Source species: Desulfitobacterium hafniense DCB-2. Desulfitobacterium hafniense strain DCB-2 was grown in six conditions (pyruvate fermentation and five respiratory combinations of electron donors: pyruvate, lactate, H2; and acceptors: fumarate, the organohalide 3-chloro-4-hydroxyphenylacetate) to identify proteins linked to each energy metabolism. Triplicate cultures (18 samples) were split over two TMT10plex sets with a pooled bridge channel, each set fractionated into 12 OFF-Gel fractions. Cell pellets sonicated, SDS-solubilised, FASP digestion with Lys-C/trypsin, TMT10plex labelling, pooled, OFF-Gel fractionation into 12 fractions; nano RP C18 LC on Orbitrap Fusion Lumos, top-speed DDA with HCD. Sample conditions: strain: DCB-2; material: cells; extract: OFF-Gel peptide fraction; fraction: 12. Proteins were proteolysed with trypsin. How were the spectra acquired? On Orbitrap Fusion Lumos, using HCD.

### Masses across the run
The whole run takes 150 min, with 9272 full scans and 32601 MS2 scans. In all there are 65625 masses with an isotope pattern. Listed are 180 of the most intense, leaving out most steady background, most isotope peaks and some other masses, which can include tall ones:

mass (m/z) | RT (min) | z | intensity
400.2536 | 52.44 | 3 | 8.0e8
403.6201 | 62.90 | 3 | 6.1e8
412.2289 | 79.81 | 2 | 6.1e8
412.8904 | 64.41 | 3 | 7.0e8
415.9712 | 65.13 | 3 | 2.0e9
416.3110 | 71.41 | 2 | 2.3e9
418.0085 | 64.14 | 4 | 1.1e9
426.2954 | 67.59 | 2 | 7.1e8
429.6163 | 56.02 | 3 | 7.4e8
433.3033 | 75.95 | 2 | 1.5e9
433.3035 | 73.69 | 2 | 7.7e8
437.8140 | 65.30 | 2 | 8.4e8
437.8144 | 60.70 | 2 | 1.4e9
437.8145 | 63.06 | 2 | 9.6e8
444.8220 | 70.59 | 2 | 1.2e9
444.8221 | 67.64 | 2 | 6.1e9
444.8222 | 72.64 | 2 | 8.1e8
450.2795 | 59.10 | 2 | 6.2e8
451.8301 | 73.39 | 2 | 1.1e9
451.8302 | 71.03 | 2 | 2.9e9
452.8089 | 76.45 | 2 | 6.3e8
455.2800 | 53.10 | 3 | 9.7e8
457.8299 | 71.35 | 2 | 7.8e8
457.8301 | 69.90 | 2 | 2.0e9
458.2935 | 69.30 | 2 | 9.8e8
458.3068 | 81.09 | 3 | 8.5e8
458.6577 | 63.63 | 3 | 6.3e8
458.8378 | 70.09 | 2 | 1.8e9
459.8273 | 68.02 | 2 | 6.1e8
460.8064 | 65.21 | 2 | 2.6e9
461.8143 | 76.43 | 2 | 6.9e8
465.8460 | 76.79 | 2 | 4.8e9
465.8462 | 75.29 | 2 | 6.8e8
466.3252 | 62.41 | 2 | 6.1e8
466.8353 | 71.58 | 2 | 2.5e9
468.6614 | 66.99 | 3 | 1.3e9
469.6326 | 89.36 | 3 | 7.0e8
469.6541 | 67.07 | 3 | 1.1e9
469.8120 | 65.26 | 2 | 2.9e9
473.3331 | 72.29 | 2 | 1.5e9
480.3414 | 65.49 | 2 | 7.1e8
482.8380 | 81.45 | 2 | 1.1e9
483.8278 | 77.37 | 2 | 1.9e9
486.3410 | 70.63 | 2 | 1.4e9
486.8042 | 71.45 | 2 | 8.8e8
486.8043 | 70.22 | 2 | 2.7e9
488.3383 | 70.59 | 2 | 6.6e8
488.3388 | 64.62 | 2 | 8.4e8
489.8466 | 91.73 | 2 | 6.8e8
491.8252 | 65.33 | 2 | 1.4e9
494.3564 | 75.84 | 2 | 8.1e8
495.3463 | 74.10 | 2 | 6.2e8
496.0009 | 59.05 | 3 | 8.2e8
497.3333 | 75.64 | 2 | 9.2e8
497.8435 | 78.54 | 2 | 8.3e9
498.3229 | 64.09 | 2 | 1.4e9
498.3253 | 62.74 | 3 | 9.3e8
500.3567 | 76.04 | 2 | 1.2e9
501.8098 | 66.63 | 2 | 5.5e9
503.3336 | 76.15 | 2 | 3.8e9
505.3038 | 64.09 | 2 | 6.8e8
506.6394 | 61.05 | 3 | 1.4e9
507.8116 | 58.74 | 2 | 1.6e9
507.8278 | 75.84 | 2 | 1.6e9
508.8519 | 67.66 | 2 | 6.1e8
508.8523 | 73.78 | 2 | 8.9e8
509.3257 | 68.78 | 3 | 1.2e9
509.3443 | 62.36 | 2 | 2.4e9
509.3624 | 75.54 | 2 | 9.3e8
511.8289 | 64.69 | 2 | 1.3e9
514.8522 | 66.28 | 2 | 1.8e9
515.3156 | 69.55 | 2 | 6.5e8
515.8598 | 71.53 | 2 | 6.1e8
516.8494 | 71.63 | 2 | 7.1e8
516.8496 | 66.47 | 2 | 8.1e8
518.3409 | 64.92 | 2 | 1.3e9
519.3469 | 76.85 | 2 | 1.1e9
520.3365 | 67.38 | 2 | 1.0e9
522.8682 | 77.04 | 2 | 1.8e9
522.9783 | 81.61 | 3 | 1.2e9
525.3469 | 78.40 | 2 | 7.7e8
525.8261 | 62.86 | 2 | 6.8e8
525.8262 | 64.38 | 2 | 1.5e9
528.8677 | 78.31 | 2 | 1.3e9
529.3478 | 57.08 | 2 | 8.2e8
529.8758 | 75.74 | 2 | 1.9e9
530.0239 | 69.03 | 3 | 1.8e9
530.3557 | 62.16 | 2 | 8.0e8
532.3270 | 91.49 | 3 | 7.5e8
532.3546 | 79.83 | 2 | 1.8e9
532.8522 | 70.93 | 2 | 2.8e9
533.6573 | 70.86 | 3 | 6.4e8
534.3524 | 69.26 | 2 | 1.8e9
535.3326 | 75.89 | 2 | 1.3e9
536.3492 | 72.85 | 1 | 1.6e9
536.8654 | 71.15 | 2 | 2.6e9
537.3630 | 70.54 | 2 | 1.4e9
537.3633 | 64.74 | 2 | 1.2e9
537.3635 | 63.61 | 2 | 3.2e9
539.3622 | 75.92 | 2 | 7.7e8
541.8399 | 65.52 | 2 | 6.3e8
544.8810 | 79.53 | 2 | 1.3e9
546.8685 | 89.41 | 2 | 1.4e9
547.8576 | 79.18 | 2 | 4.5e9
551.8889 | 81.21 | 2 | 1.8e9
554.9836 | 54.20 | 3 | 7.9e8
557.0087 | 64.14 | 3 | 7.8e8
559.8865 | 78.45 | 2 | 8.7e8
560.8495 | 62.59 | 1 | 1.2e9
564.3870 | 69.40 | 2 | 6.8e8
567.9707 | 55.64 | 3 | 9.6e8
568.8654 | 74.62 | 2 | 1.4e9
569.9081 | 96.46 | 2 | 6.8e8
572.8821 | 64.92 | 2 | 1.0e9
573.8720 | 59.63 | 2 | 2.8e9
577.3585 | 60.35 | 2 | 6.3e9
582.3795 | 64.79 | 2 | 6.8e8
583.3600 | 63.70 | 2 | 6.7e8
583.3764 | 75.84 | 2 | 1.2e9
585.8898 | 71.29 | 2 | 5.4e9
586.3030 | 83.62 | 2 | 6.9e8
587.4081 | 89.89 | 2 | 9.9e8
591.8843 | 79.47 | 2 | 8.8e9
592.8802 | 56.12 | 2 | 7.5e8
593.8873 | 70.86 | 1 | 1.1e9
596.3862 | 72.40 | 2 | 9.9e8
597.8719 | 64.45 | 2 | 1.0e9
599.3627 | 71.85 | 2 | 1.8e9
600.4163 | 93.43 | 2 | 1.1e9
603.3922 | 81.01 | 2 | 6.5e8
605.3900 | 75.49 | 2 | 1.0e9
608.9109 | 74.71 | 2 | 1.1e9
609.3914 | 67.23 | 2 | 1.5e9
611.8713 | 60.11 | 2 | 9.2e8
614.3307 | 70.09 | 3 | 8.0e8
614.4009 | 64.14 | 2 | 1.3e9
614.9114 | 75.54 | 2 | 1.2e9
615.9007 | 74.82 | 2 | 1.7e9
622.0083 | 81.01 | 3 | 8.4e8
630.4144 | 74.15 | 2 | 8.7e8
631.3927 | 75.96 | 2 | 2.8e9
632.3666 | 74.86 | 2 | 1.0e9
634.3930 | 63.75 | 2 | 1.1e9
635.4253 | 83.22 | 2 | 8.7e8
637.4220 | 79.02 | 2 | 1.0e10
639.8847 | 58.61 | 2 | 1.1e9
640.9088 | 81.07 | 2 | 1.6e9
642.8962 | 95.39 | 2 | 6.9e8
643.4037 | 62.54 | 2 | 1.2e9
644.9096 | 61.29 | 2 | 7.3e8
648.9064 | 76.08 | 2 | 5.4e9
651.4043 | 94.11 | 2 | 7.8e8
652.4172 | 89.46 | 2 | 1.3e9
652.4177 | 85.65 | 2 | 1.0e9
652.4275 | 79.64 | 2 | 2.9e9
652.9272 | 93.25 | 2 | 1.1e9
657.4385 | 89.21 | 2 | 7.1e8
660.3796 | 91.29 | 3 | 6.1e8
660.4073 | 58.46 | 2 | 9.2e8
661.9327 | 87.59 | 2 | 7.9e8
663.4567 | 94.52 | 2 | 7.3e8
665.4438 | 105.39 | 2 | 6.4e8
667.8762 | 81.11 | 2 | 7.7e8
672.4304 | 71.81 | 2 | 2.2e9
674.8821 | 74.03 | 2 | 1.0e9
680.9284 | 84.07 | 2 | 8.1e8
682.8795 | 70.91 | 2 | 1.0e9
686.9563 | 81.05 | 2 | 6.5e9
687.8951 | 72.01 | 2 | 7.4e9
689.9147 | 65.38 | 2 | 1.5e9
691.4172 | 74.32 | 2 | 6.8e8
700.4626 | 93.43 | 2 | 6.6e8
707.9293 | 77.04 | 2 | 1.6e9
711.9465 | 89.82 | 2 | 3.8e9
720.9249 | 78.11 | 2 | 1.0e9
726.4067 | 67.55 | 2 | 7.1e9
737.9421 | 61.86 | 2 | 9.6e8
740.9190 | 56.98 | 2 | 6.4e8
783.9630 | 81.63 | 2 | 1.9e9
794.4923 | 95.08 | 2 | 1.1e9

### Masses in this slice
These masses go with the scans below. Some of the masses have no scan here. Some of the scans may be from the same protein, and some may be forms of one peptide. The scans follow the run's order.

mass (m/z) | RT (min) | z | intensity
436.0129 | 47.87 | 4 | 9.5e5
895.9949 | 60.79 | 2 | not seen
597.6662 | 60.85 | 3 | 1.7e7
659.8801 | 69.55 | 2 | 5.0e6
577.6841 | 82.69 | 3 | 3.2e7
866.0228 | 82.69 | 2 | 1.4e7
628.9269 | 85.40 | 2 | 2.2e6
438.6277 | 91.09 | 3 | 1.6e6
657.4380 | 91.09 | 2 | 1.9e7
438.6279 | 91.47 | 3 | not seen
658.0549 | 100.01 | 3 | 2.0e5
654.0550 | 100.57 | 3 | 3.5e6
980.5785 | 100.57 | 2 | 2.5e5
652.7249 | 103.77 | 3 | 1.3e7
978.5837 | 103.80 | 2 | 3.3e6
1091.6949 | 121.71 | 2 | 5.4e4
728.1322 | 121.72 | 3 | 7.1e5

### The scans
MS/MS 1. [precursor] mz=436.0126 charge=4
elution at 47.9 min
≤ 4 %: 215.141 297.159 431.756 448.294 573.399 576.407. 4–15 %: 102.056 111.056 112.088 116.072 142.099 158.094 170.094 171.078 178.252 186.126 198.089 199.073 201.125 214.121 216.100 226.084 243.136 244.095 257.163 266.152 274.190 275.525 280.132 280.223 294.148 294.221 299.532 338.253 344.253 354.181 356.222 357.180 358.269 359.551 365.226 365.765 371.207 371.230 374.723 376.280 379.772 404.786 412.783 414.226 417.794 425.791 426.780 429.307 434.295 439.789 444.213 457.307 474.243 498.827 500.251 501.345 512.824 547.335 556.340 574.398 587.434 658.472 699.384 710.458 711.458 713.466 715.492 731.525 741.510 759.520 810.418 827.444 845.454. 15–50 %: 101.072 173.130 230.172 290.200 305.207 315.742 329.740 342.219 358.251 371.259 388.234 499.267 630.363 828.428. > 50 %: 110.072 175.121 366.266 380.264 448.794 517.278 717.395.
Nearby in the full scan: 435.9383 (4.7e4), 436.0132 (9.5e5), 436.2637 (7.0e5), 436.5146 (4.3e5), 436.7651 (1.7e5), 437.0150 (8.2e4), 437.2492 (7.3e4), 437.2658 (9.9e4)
Matches:
- (+229.16)-K(+229.16)ATHQSLENVR (confidence 99%)
Source protein: Endoribonuclease L-PSP (Dhaf_1323, B8G261)
Peak labels: 175.121 = y1, 274.190 = y2, 388.234 = y3, 517.278 = y4, 630.363 = y5, 717.395 = y6, 845.454 = y7, 587.434 = b1, 294.221 = b1++, 658.472 = b2, 329.740 = b2++, 759.520 = b3, 380.264 = b3++, 448.794 = b4++, 299.532 = b4+++, 512.824 = b5++, 342.219 = b5+++, 556.340 = b6++, 371.230 = b6+++, 158.094 = y1-NH3, 257.163 = y2-NH3, 371.207 = y3-NH3, 499.267 = y4-H2O, 500.251 = y4-NH3, 699.384 = y6-H2O, 827.444 = y7-H2O, 828.428 = y7-NH3, 414.226 = y7-H2O++, 741.510 = b3-H2O, 371.259 = b3-H2O++, 439.789 = b4-H2O++, 547.335 = b6-H2O++, 731.525 = a3, 431.756 = p-NH3++++, 173.130 = internal-SL-CO, 186.126 = internal-NV-CO, 198.089 = internal-QS-H2O, 201.125 = internal-SL, 214.121 = internal-NV, 215.141 = internal-LE-CO, 216.100 = internal-QS, 226.084 = internal-EN-H2O, 243.136 = internal-LE, 244.095 = internal-EN, 357.180 = internal-LEN, 444.213 = internal-SLEN, 101.072 = immonium Q, 102.056 = immonium E, 110.072 = immonium H, 112.088 = immonium R-NH3, 230.172 = intact tag

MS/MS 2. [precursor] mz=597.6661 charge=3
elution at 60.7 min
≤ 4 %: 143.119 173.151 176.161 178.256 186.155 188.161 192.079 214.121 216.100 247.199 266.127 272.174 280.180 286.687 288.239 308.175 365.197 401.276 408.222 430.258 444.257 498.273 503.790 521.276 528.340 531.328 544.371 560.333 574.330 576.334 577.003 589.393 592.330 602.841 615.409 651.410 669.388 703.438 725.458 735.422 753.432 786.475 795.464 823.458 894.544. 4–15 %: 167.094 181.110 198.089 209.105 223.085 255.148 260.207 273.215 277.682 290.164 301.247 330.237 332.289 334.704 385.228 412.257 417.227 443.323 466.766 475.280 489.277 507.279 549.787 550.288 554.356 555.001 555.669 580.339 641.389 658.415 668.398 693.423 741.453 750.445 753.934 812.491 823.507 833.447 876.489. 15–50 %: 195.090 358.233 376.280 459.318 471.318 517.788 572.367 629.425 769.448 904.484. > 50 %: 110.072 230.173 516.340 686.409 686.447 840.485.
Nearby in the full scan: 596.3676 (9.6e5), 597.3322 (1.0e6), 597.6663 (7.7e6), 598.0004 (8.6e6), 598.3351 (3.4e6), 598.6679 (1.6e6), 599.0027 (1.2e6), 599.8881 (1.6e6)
Matches:
- (+229.16)-QLTNM(+15.99)AHGLGM(+15.99)K(+229.16) (confidence 99%)
Source protein: Glycoside hydrolase family 18 (Dhaf_4489, B8FWJ2)
Peak labels: 376.280 = y1, 580.339 = y3, 693.423 = y4, 750.445 = y5, 444.257 = y6++, 358.233 = b1, 471.318 = b2, 572.367 = b3, 686.409 = b4, 833.447 = b5, 904.484 = b6, 521.276 = b7++, 549.787 = b8++, 459.318 = y2-CH4SO, 516.340 = y3-CH4SO, 629.425 = y4-CH4SO, 686.447 = y5-CH4SO, 823.507 = y6-CH4SO, 412.257 = y6-CH4SO++, 894.544 = y7-CH4SO, 554.356 = b3-H2O, 668.398 = b4-H2O, 669.388 = b4-NH3, 769.448 = b5-CH4SO, 840.485 = b6-CH4SO, 330.237 = a1, 443.323 = a2, 544.371 = a3, 658.415 = a4, 876.489 = a6, 576.334 = p-CH4SO+++, 266.127 = internal-AHG, 308.175 = internal-HGL, 365.197 = internal-HGLG, 110.072 = immonium H, 230.173 = intact tag, 550.288 = b8++ iso1

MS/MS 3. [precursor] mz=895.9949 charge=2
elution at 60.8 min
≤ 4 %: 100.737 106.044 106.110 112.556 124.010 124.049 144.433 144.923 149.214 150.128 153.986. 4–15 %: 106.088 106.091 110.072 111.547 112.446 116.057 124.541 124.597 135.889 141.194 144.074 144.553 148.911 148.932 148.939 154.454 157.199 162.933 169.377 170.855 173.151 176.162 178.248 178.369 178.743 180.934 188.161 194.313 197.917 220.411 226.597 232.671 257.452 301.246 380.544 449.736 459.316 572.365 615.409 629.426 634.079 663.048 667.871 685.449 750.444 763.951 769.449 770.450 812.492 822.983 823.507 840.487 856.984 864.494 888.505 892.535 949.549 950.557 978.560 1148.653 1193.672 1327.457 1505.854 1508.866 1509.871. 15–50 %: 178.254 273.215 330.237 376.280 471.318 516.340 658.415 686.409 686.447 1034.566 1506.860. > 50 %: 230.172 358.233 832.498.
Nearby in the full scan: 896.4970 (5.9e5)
Same neutral mass as scan 2, at another charge and at about the same time. Shared peaks include that scan's b1, b2, b3, b4, y1 and y5.
Matches:
- (+229.16)-QLTNM(+15.99)AHGLGM(+15.99)K(+229.16) (confidence 98%)
Source protein: Glycoside hydrolase family 18 (Dhaf_4489, B8FWJ2)
Peak labels: 376.280 = y1, 750.444 = y5, 358.233 = b1, 471.318 = b2, 572.365 = b3, 686.409 = b4, 459.316 = y2-CH4SO, 516.340 = y3-CH4SO, 629.426 = y4-CH4SO, 686.447 = y5-CH4SO, 823.507 = y6-CH4SO, 769.449 = b5-CH4SO, 840.487 = b6-CH4SO, 1034.566 = b8-CH4SO, 330.237 = a1, 658.415 = a4, 110.072 = immonium H, 230.172 = intact tag

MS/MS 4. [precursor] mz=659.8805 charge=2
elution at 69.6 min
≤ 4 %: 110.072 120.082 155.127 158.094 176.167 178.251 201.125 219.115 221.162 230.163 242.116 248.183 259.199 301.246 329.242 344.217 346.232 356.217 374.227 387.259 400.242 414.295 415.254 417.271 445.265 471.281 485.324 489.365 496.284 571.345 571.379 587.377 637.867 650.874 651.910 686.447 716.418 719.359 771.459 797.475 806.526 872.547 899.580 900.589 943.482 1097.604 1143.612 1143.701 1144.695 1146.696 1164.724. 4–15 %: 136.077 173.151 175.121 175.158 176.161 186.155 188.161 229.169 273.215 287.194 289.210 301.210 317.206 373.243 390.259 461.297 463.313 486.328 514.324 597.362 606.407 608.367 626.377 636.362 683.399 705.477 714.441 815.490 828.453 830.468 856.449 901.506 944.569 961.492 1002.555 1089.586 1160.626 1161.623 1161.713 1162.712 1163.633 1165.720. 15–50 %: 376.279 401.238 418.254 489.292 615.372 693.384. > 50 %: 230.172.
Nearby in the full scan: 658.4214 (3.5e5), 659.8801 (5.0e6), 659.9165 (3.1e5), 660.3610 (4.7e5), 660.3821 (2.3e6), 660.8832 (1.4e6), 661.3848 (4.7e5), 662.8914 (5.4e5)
Matches:
- (+229.16)-STAFGYSK(+229.16) (confidence 99%)
Source protein: Glycoside hydrolase family 18 (Dhaf_4489, B8FWJ2)
Peak labels: 376.279 = y1, 463.313 = y2, 626.377 = y3, 683.399 = y4, 830.468 = y5, 901.506 = y6, 1002.555 = y7, 317.206 = b1, 418.254 = b2, 489.292 = b3, 636.362 = b4, 693.384 = b5, 856.449 = b6, 943.482 = b7, 608.367 = y3-H2O, 400.242 = b2-H2O, 471.281 = b3-H2O, 289.210 = a1, 390.259 = a2, 461.297 = a3, 828.453 = a6, 650.874 = p-H2O++, 120.082 = immonium F, 136.077 = immonium Y, 230.172 = intact tag

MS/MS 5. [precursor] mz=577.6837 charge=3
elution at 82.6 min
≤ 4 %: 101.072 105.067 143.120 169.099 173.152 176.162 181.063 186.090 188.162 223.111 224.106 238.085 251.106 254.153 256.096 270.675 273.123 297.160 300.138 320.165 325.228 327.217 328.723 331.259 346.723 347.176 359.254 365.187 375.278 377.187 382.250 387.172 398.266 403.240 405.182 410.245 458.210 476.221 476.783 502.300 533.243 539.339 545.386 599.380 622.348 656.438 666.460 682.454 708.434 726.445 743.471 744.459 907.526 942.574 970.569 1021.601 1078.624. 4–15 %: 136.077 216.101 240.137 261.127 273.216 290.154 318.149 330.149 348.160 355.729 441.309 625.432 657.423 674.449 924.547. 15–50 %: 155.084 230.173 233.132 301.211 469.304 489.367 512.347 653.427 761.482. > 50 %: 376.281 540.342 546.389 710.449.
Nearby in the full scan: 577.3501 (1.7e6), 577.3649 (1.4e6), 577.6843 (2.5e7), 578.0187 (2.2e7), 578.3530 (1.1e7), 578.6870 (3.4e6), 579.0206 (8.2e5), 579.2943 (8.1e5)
Matches:
- (+229.16)-APAAIGPYSQGIK(+229.16) (confidence 99%)
Source protein: Endoribonuclease L-PSP (Dhaf_1323, B8G261)
Peak labels: 376.281 = y1, 489.367 = y2, 546.389 = y3, 674.449 = y4, 761.482 = y5, 924.547 = y6, 1021.601 = y7, 1078.624 = y8, 301.211 = b1, 398.266 = b2, 469.304 = b3, 540.342 = b4, 653.427 = b5, 710.449 = b6, 970.569 = b8, 359.254 = y1-NH3, 656.438 = y4-H2O, 657.423 = y4-NH3, 743.471 = y5-H2O, 744.459 = y5-NH3, 907.526 = y6-NH3, 502.300 = y7-H2O++, 273.216 = a1, 441.309 = a3, 512.347 = a4, 625.432 = a5, 682.454 = a6, 942.574 = a8, 155.084 = internal-GP, 169.099 = internal-PA, 186.090 = internal-QG, 216.101 = internal-SQ, 223.111 = internal-YS-CO, 233.132 = internal-PY-CO, 240.137 = internal-PAA, 251.106 = internal-YS, 261.127 = internal-PY, 273.123 = internal-SQG, 318.149 = internal-GPY, 330.149 = internal-PYS-H2O, 348.160 = internal-PYS, 405.182 = internal-GPYS, 410.245 = internal-PAAIG, 476.221 = internal-PYSQ, 533.243 = internal-PYSQG, 101.072 = immonium Q, 136.077 = immonium Y, 230.173 = intact tag

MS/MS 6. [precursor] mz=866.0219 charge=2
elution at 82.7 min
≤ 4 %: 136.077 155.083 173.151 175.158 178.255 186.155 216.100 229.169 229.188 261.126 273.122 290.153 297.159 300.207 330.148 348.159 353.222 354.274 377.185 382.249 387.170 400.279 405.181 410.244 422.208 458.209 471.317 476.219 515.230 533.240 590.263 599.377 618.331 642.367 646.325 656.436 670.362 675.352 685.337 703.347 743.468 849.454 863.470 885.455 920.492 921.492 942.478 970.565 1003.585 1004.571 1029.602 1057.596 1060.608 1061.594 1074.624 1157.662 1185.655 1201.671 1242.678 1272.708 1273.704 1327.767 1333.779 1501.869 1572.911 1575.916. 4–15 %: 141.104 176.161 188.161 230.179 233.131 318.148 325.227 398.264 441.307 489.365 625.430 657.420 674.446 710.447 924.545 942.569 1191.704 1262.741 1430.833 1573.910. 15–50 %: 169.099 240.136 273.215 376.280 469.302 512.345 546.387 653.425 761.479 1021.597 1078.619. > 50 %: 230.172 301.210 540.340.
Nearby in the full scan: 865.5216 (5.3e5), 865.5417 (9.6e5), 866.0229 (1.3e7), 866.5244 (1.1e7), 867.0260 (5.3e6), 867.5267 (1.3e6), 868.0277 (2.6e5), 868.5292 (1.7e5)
The same neutral mass as scan 5, in a different charge state and at about the same time. Recurring here: that scan's y1, y2, y3, y4, y5, y6, y7 and y8.
Matches:
- (+229.16)-APAAIGPYSQGIK(+229.16) (confidence 99%)
Source protein: Endoribonuclease L-PSP (Dhaf_1323, B8G261)
Peak labels: 376.280 = y1, 489.365 = y2, 546.387 = y3, 674.446 = y4, 761.479 = y5, 924.545 = y6, 1021.597 = y7, 1078.619 = y8, 1191.704 = y9, 1262.741 = y10, 1333.779 = y11, 1430.833 = y12, 301.210 = b1, 398.264 = b2, 469.302 = b3, 540.340 = b4, 653.425 = b5, 710.447 = b6, 970.565 = b8, 1057.596 = b9, 1185.655 = b10, 1242.678 = b11, 656.436 = y4-H2O, 657.420 = y4-NH3, 743.468 = y5-H2O, 1003.585 = y7-H2O, 1004.571 = y7-NH3, 1060.608 = y8-H2O, 1061.594 = y8-NH3, 273.215 = a1, 441.307 = a3, 512.345 = a4, 625.430 = a5, 942.569 = a8, 1029.602 = a9, 1157.662 = a10, 141.104 = internal-PA-CO, 155.083 = internal-GP, 169.099 = internal-PA, 216.100 = internal-SQ, 233.131 = internal-PY-CO, 240.136 = internal-PAA, 261.126 = internal-PY, 273.122 = internal-SQG, 318.148 = internal-GPY, 330.148 = internal-PYS-H2O, 348.159 = internal-PYS, 353.222 = internal-PAAI, 405.181 = internal-GPYS, 410.244 = internal-PAAIG, 476.219 = internal-PYSQ, 533.240 = internal-PYSQG, 646.325 = internal-PYSQGI, 136.077 = immonium Y, 230.172 = intact tag

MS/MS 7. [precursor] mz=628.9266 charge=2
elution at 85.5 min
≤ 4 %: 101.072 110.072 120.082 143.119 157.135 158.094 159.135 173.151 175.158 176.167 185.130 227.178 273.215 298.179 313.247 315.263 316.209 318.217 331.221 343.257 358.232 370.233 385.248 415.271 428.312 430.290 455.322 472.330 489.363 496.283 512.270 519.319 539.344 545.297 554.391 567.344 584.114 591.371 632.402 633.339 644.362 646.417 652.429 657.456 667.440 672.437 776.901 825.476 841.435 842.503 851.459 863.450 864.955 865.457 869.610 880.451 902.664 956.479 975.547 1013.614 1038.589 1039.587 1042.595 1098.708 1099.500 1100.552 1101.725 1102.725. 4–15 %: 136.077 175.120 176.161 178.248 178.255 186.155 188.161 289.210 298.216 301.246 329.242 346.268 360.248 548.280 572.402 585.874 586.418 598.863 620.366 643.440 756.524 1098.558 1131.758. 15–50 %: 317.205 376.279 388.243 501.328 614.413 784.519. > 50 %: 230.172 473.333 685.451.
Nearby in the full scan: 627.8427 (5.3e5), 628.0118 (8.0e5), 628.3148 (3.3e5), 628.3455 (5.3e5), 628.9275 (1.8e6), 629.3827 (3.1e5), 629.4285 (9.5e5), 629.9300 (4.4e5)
Matches:
- (+229.16)-SAILAVPK(+229.16) (confidence 99%)
Source protein: Ectoine/hydroxyectoine ABC transporter, permease protein EhuC (Dhaf_0747, B8FW25)
Peak labels: 376.279 = y1, 473.333 = y2, 572.402 = y3, 643.440 = y4, 756.524 = y5, 869.610 = y6, 317.205 = b1, 388.243 = b2, 501.328 = b3, 614.413 = b4, 685.451 = b5, 784.519 = b6, 455.322 = y2-H2O, 554.391 = y3-H2O, 370.233 = b2-H2O, 667.440 = b5-H2O, 289.210 = a1, 360.248 = a2, 586.418 = a4, 657.456 = a5, 157.135 = internal-AI-CO, 185.130 = internal-AI, 227.178 = internal-IL, 298.216 = internal-AIL, 230.172 = intact tag

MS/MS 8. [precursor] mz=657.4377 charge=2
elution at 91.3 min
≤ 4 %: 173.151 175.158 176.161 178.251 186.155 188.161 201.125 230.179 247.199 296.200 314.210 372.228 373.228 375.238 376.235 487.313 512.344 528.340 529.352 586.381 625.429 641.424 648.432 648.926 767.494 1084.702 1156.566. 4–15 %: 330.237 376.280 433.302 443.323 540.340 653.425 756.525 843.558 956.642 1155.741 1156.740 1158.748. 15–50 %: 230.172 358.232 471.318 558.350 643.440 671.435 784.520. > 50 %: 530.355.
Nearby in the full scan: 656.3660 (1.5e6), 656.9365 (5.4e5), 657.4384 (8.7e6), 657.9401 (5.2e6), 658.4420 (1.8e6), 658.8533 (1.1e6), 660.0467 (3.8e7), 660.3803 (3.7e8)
Matches:
- (+229.16)-QLSLIPGK(+229.16) (confidence 99%)
Source protein: Glycoside hydrolase family 18 (Dhaf_4489, B8FWJ2)
Peak labels: 376.280 = y1, 433.302 = y2, 530.355 = y3, 643.440 = y4, 756.525 = y5, 843.558 = y6, 956.642 = y7, 358.232 = b1, 471.318 = b2, 558.350 = b3, 671.435 = b4, 784.520 = b5, 512.344 = y3-H2O, 625.429 = y4-H2O, 540.340 = b3-H2O, 653.425 = b4-H2O, 767.494 = b5-NH3, 330.237 = a1, 443.323 = a2, 648.432 = p-H2O++, 648.926 = p-NH3++, 201.125 = internal-LS, 296.200 = internal-LSL-H2O, 314.210 = internal-LSL, 230.172 = intact tag

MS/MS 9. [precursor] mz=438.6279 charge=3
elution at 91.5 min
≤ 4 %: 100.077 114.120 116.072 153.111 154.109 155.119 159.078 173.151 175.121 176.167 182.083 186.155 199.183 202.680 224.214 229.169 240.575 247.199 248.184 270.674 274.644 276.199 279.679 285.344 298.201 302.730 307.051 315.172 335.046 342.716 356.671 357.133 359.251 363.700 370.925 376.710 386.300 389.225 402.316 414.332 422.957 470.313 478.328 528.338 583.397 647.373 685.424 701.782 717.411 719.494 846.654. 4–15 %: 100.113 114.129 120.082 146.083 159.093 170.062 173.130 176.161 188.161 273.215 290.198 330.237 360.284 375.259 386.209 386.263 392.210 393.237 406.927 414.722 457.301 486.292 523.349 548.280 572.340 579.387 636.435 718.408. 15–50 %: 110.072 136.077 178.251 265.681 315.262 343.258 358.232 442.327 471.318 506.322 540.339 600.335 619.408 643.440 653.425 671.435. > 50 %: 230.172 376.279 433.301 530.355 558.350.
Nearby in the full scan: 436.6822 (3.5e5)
Same neutral mass as scan 8, in a different charge state and at about the same time. The peaks in common include scan 8's b1, b2, b3, b4, y1, y2, y3 and y4.
Matches:
- (+229.16)-QLSLIPGK(+229.16) (confidence 99%)
Source protein: Glycoside hydrolase family 18 (Dhaf_4489, B8FWJ2)
Peak labels: 376.279 = y1, 433.301 = y2, 530.355 = y3, 265.681 = y3++, 643.440 = y4, 358.232 = b1, 471.318 = b2, 558.350 = b3, 671.435 = b4, 359.251 = y1-NH3, 470.313 = y7-NH3++, 540.339 = b3-H2O, 653.425 = b4-H2O, 330.237 = a1, 230.172 = intact tag

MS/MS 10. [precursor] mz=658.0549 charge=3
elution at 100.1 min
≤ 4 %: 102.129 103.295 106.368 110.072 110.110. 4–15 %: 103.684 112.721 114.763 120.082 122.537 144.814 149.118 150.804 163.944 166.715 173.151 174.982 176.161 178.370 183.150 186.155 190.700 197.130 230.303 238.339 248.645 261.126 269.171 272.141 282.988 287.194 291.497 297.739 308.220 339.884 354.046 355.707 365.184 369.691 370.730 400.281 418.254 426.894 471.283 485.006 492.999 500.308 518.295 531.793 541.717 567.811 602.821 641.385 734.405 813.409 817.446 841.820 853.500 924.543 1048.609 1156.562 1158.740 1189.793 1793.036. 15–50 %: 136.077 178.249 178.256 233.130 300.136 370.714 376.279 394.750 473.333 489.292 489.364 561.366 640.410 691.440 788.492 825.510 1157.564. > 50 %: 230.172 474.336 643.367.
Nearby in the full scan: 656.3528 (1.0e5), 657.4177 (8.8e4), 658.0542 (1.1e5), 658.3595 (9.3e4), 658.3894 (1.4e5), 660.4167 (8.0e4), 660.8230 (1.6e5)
Matches:
- (+229.16)-TSAPGPIAPYPW(+15.99)IK(+229.16) (confidence 75%)
Source protein: Glycoside hydrolase family 18 (Dhaf_4489, B8FWJ2), if the peptide is right
Peak labels: 376.279 = y1, 489.364 = y2, 691.440 = y3, 788.492 = y4, 394.750 = y4++, 1048.609 = y6, 418.254 = b2, 489.292 = b3, 643.367 = b5, 853.500 = b7, 924.543 = b8, 471.283 = b3-H2O, 825.510 = a7, 136.077 = immonium Y, 230.172 = intact tag

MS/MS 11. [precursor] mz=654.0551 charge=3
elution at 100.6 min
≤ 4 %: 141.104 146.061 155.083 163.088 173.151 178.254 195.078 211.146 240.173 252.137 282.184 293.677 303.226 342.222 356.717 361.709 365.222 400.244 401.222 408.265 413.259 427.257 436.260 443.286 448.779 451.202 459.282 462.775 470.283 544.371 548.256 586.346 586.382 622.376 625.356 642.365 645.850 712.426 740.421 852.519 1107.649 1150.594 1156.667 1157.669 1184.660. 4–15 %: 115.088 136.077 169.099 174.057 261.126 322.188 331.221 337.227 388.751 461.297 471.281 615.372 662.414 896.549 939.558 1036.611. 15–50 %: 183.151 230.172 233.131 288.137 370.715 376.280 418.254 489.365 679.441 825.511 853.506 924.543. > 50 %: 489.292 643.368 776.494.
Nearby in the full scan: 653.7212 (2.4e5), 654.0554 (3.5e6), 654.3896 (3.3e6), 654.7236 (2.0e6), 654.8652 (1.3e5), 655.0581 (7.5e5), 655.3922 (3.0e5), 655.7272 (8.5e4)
Matches:
- (+229.16)-TSAPGPIAPYPW(+3.99)IK(+229.16) (confidence 90%)
Source protein: Glycoside hydrolase family 18 (Dhaf_4489, B8FWJ2)
Peak labels: 376.280 = y1, 489.365 = y2, 679.441 = y3, 776.494 = y4, 388.751 = y4++, 939.558 = y5, 470.283 = y5++, 1036.611 = y6, 1107.649 = y7, 331.221 = b1, 418.254 = b2, 489.292 = b3, 586.346 = b4, 643.368 = b5, 740.421 = b6, 853.506 = b7, 924.543 = b8, 1184.660 = b10, 662.414 = y3-NH3, 400.244 = b2-H2O, 471.281 = b3-H2O, 625.356 = b5-H2O, 303.226 = a1, 461.297 = a3, 615.372 = a5, 712.426 = a6, 825.511 = a7, 896.549 = a8, 1156.667 = a10, 141.104 = internal-AP-CO, 155.083 = internal-PG, 169.099 = internal-AP, 183.151 = internal-PI-CO, 211.146 = internal-PI, 233.131 = internal-PY-CO, 252.137 = internal-PGP, 261.126 = internal-PY, 282.184 = internal-PIA, 288.137 = internal-PW(+3.99), 365.222 = internal-PGPI, 401.222 = internal-PW(+3.99)I, 436.260 = internal-PGPIA, 451.202 = internal-YPW(+3.99), 548.256 = internal-PYPW(+3.99), 136.077 = immonium Y, 230.172 = intact tag, 1157.669 = a10 iso1

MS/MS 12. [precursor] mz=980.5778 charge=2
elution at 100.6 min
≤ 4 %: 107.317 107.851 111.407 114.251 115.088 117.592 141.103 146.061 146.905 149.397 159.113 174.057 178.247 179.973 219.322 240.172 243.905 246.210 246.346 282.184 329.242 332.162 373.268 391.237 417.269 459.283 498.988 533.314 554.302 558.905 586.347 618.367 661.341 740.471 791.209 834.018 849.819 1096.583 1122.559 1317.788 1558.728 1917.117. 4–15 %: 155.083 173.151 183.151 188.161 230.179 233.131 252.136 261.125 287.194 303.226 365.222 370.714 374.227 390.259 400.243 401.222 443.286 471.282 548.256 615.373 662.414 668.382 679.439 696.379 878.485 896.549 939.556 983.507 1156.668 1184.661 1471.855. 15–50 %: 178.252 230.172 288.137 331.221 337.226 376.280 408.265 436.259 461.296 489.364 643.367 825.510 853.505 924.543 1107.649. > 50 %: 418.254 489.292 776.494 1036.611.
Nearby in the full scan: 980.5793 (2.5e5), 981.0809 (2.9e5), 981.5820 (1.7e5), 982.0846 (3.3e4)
The same neutral mass as scan 11, in a different charge state and at about the same time. Recurring here: scan 11's b10, y1, y2, y3, y4, y5, y6 and y7.
Matches:
- (+229.16)-TSAPGPIAPYPW(+3.99)IK(+229.16) (confidence 90%)
Source protein: Glycoside hydrolase family 18 (Dhaf_4489, B8FWJ2)
Peak labels: 376.280 = y1, 489.364 = y2, 679.439 = y3, 776.494 = y4, 939.556 = y5, 1036.611 = y6, 1107.649 = y7, 1317.788 = y9, 1471.855 = y11, 331.221 = b1, 418.254 = b2, 489.292 = b3, 586.347 = b4, 643.367 = b5, 853.505 = b7, 924.543 = b8, 1184.661 = b10, 662.414 = y3-NH3, 400.243 = b2-H2O, 471.282 = b3-H2O, 303.226 = a1, 390.259 = a2, 461.296 = a3, 615.373 = a5, 825.510 = a7, 896.549 = a8, 1156.668 = a10, 155.083 = internal-PG, 233.131 = internal-PY-CO, 252.136 = internal-PGP, 261.125 = internal-PY, 282.184 = internal-PIA, 288.137 = internal-PW(+3.99), 332.162 = internal-APY, 365.222 = internal-PGPI, 401.222 = internal-PW(+3.99)I, 436.259 = internal-PGPIA, 533.314 = internal-PGPIAP, 548.256 = internal-PYPW(+3.99), 661.341 = internal-PYPW(+3.99)I, 230.172 = intact tag

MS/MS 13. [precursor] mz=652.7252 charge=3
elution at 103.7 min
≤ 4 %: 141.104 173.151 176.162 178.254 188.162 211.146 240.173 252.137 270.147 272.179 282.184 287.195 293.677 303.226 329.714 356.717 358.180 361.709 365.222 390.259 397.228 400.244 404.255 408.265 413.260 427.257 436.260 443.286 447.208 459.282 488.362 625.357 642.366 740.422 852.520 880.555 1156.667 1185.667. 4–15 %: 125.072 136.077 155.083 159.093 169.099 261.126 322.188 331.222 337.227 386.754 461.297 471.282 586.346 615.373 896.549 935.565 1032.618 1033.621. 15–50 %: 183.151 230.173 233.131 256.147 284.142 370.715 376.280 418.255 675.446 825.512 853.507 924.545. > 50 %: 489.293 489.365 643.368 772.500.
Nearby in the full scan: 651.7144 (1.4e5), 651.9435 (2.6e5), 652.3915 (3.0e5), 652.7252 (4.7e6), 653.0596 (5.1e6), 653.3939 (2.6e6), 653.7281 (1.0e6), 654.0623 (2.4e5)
Against scan 12, the neutral mass is about 3.99 Da lighter. The peaks in common include scan 12's b2, b3, b4, b5, b7, b8, y1 and y2. Moved by the same mass: scan 12's y3 to 675.446, y4 to 772.500, y5 to 935.565, y6 to 1032.618.
Matches:
- (+229.16)-TSAPGPIAPYPWIK(+229.16) (confidence 99%)
Source protein: Glycoside hydrolase family 18 (Dhaf_4489, B8FWJ2)
Peak labels: 376.280 = y1, 489.365 = y2, 675.446 = y3, 772.500 = y4, 386.754 = y4++, 935.565 = y5, 1032.618 = y6, 331.222 = b1, 418.255 = b2, 489.293 = b3, 586.346 = b4, 643.368 = b5, 740.422 = b6, 853.507 = b7, 924.545 = b8, 329.714 = y3-NH3++, 400.244 = b2-H2O, 471.282 = b3-H2O, 625.357 = b5-H2O, 303.226 = a1, 390.259 = a2, 461.297 = a3, 615.373 = a5, 825.512 = a7, 896.549 = a8, 141.104 = internal-AP-CO, 155.083 = internal-PG, 169.099 = internal-AP, 183.151 = internal-PI-CO, 211.146 = internal-PI, 233.131 = internal-PY-CO, 252.137 = internal-PGP, 256.147 = internal-PW-CO, 261.126 = internal-PY, 282.184 = internal-PIA, 284.142 = internal-PW, 358.180 = internal-PYP, 365.222 = internal-PGPI, 397.228 = internal-PWI, 436.260 = internal-PGPIA, 447.208 = internal-YPW, 136.077 = immonium Y, 159.093 = immonium W, 230.173 = intact tag, 1033.621 = y6 iso1

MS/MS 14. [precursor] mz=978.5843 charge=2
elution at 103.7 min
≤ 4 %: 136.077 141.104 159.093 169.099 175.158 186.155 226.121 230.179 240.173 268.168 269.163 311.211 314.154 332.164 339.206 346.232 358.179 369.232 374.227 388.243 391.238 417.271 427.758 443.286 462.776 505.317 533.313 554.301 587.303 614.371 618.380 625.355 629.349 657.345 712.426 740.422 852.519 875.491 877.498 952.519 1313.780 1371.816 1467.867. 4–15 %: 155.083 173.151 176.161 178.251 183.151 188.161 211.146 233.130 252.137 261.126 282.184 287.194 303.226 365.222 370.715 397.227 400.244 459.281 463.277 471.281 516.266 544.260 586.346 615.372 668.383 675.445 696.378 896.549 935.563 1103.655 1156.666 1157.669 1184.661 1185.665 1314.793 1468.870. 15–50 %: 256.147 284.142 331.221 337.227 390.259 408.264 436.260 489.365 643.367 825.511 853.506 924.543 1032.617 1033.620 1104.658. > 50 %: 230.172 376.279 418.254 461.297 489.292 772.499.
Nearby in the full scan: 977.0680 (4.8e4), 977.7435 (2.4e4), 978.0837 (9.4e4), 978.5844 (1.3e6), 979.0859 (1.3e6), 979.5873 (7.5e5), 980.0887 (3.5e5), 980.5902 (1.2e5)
Same neutral mass as scan 13, at another charge and at about the same time. Recurring here: scan 13's b7, b8, y1, y2, y3, y4, y5 and y6.
Matches:
- (+229.16)-TSAPGPIAPYPWIK(+229.16) (confidence 99%)
Source protein: Glycoside hydrolase family 18 (Dhaf_4489, B8FWJ2)
Peak labels: 376.279 = y1, 489.365 = y2, 675.445 = y3, 772.499 = y4, 935.563 = y5, 1032.617 = y6, 1103.655 = y7, 1467.867 = y11, 331.221 = b1, 418.254 = b2, 489.292 = b3, 586.346 = b4, 643.367 = b5, 740.422 = b6, 853.506 = b7, 924.543 = b8, 1184.661 = b10, 400.244 = b2-H2O, 471.281 = b3-H2O, 625.355 = b5-H2O, 303.226 = a1, 390.259 = a2, 461.297 = a3, 615.372 = a5, 712.426 = a6, 825.511 = a7, 896.549 = a8, 1156.666 = a10, 141.104 = internal-AP-CO, 155.083 = internal-PG, 169.099 = internal-AP, 183.151 = internal-PI-CO, 211.146 = internal-PI, 226.121 = internal-APG, 233.130 = internal-PY-CO, 252.137 = internal-PGP, 256.147 = internal-PW-CO, 261.126 = internal-PY, 268.168 = internal-GPI, 282.184 = internal-PIA, 284.142 = internal-PW, 332.164 = internal-APY, 339.206 = internal-GPIA, 358.179 = internal-PYP, 365.222 = internal-PGPI, 397.227 = internal-PWI, 436.260 = internal-PGPIA, 533.313 = internal-PGPIAP, 544.260 = internal-PYPW, 657.345 = internal-PYPWI, 136.077 = immonium Y, 159.093 = immonium W, 230.172 = intact tag, 1104.658 = y7 iso1, 1157.669 = a10 iso1

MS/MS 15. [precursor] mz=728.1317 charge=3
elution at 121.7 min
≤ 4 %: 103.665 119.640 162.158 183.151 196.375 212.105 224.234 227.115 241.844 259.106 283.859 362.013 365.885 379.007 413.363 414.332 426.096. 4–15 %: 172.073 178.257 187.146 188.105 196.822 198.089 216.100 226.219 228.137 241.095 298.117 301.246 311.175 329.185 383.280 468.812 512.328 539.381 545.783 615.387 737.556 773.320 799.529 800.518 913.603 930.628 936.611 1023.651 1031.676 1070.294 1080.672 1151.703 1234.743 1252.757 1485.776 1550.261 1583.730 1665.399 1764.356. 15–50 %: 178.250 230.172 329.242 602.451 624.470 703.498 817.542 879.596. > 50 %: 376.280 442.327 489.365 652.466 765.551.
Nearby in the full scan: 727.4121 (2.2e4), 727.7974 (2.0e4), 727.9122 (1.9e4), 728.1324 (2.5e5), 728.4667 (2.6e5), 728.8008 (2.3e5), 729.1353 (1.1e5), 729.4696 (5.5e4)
Matches:
- (+229.16)-VLPLINGSGATLNTLLK(+229.16) (confidence 99%)
Source protein: Glycoside hydrolase family 18 (Dhaf_4489, B8FWJ2)
Peak labels: 376.280 = y1, 489.365 = y2, 602.451 = y3, 703.498 = y4, 817.542 = y5, 930.628 = y6, 1031.676 = y7, 329.242 = b1, 442.327 = b2, 539.381 = b3, 652.466 = b4, 765.551 = b5, 879.596 = b6, 936.611 = b7, 1023.651 = b8, 1080.672 = b9, 1151.703 = b10, 1252.757 = b11, 799.529 = y5-H2O, 800.518 = y5-NH3, 913.603 = y6-NH3, 1234.743 = b11-H2O, 301.246 = a1, 414.332 = a2, 624.470 = a4, 737.556 = a5, 172.073 = internal-NG, 188.105 = internal-NT-CO, 198.089 = internal-NT-H2O, 216.100 = internal-NT, 228.137 = internal-IN, 241.095 = internal-NGS-H2O, 259.106 = internal-NGS, 311.175 = internal-TLN-H2O, 329.185 = internal-TLN, 230.172 = intact tag

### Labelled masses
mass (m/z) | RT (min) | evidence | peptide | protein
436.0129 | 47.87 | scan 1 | (+229.16)-K(+229.16)ATHQSLENVR | Endoribonuclease L-PSP (B8G261)
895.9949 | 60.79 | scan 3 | (+229.16)-QLTNM(+15.99)AHGLGM(+15.99)K(+229.16) | Glycoside hydrolase family 18 (B8FWJ2)
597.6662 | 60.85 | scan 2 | (+229.16)-QLTNM(+15.99)AHGLGM(+15.99)K(+229.16) | Glycoside hydrolase family 18 (B8FWJ2)
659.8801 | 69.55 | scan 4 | (+229.16)-STAFGYSK(+229.16) | Glycoside hydrolase family 18 (B8FWJ2)
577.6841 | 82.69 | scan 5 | (+229.16)-APAAIGPYSQGIK(+229.16) | Endoribonuclease L-PSP (B8G261)
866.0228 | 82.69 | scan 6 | (+229.16)-APAAIGPYSQGIK(+229.16) | Endoribonuclease L-PSP (B8G261)
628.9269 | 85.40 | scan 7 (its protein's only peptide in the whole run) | (+229.16)-SAILAVPK(+229.16) | Ectoine/hydroxyectoine ABC transporter, permease protein EhuC (B8FW25) (rests on one peptide)
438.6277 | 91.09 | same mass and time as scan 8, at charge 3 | (+229.16)-QLSLIPGK(+229.16) | Glycoside hydrolase family 18 (B8FWJ2)
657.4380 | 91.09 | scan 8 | (+229.16)-QLSLIPGK(+229.16) | Glycoside hydrolase family 18 (B8FWJ2)
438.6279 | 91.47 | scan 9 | (+229.16)-QLSLIPGK(+229.16) | Glycoside hydrolase family 18 (B8FWJ2)
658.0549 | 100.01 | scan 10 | (+229.16)-TSAPGPIAPYPW(+15.99)IK(+229.16) (uncertain) | Glycoside hydrolase family 18 (B8FWJ2), if the peptide is right
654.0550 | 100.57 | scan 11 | (+229.16)-TSAPGPIAPYPW(+3.99)IK(+229.16) | Glycoside hydrolase family 18 (B8FWJ2)
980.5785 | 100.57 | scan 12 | (+229.16)-TSAPGPIAPYPW(+3.99)IK(+229.16) | Glycoside hydrolase family 18 (B8FWJ2)
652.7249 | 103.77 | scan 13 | (+229.16)-TSAPGPIAPYPWIK(+229.16) | Glycoside hydrolase family 18 (B8FWJ2)
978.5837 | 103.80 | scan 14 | (+229.16)-TSAPGPIAPYPWIK(+229.16) | Glycoside hydrolase family 18 (B8FWJ2)
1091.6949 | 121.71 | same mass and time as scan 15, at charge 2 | (+229.16)-VLPLINGSGATLNTLLK(+229.16) | Glycoside hydrolase family 18 (B8FWJ2)
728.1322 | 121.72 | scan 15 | (+229.16)-VLPLINGSGATLNTLLK(+229.16) | Glycoside hydrolase family 18 (B8FWJ2)

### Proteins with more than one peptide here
- Scans 1, 5 and 6: 2 peptides of Endoribonuclease L-PSP (Dhaf_1323, B8G261). These scans cover residues 11-23 and 49-59 of its 126 residues.
- Scans 2, 3, 4, 8, 9, 11, 12, 13, 14 and 15: 5 peptides of Glycoside hydrolase family 18 (Dhaf_4489, B8FWJ2). These scans cover residues 361-368, 403-431, 538-551 and 593-600 of its 688 residues. Scan 10 may belong here too.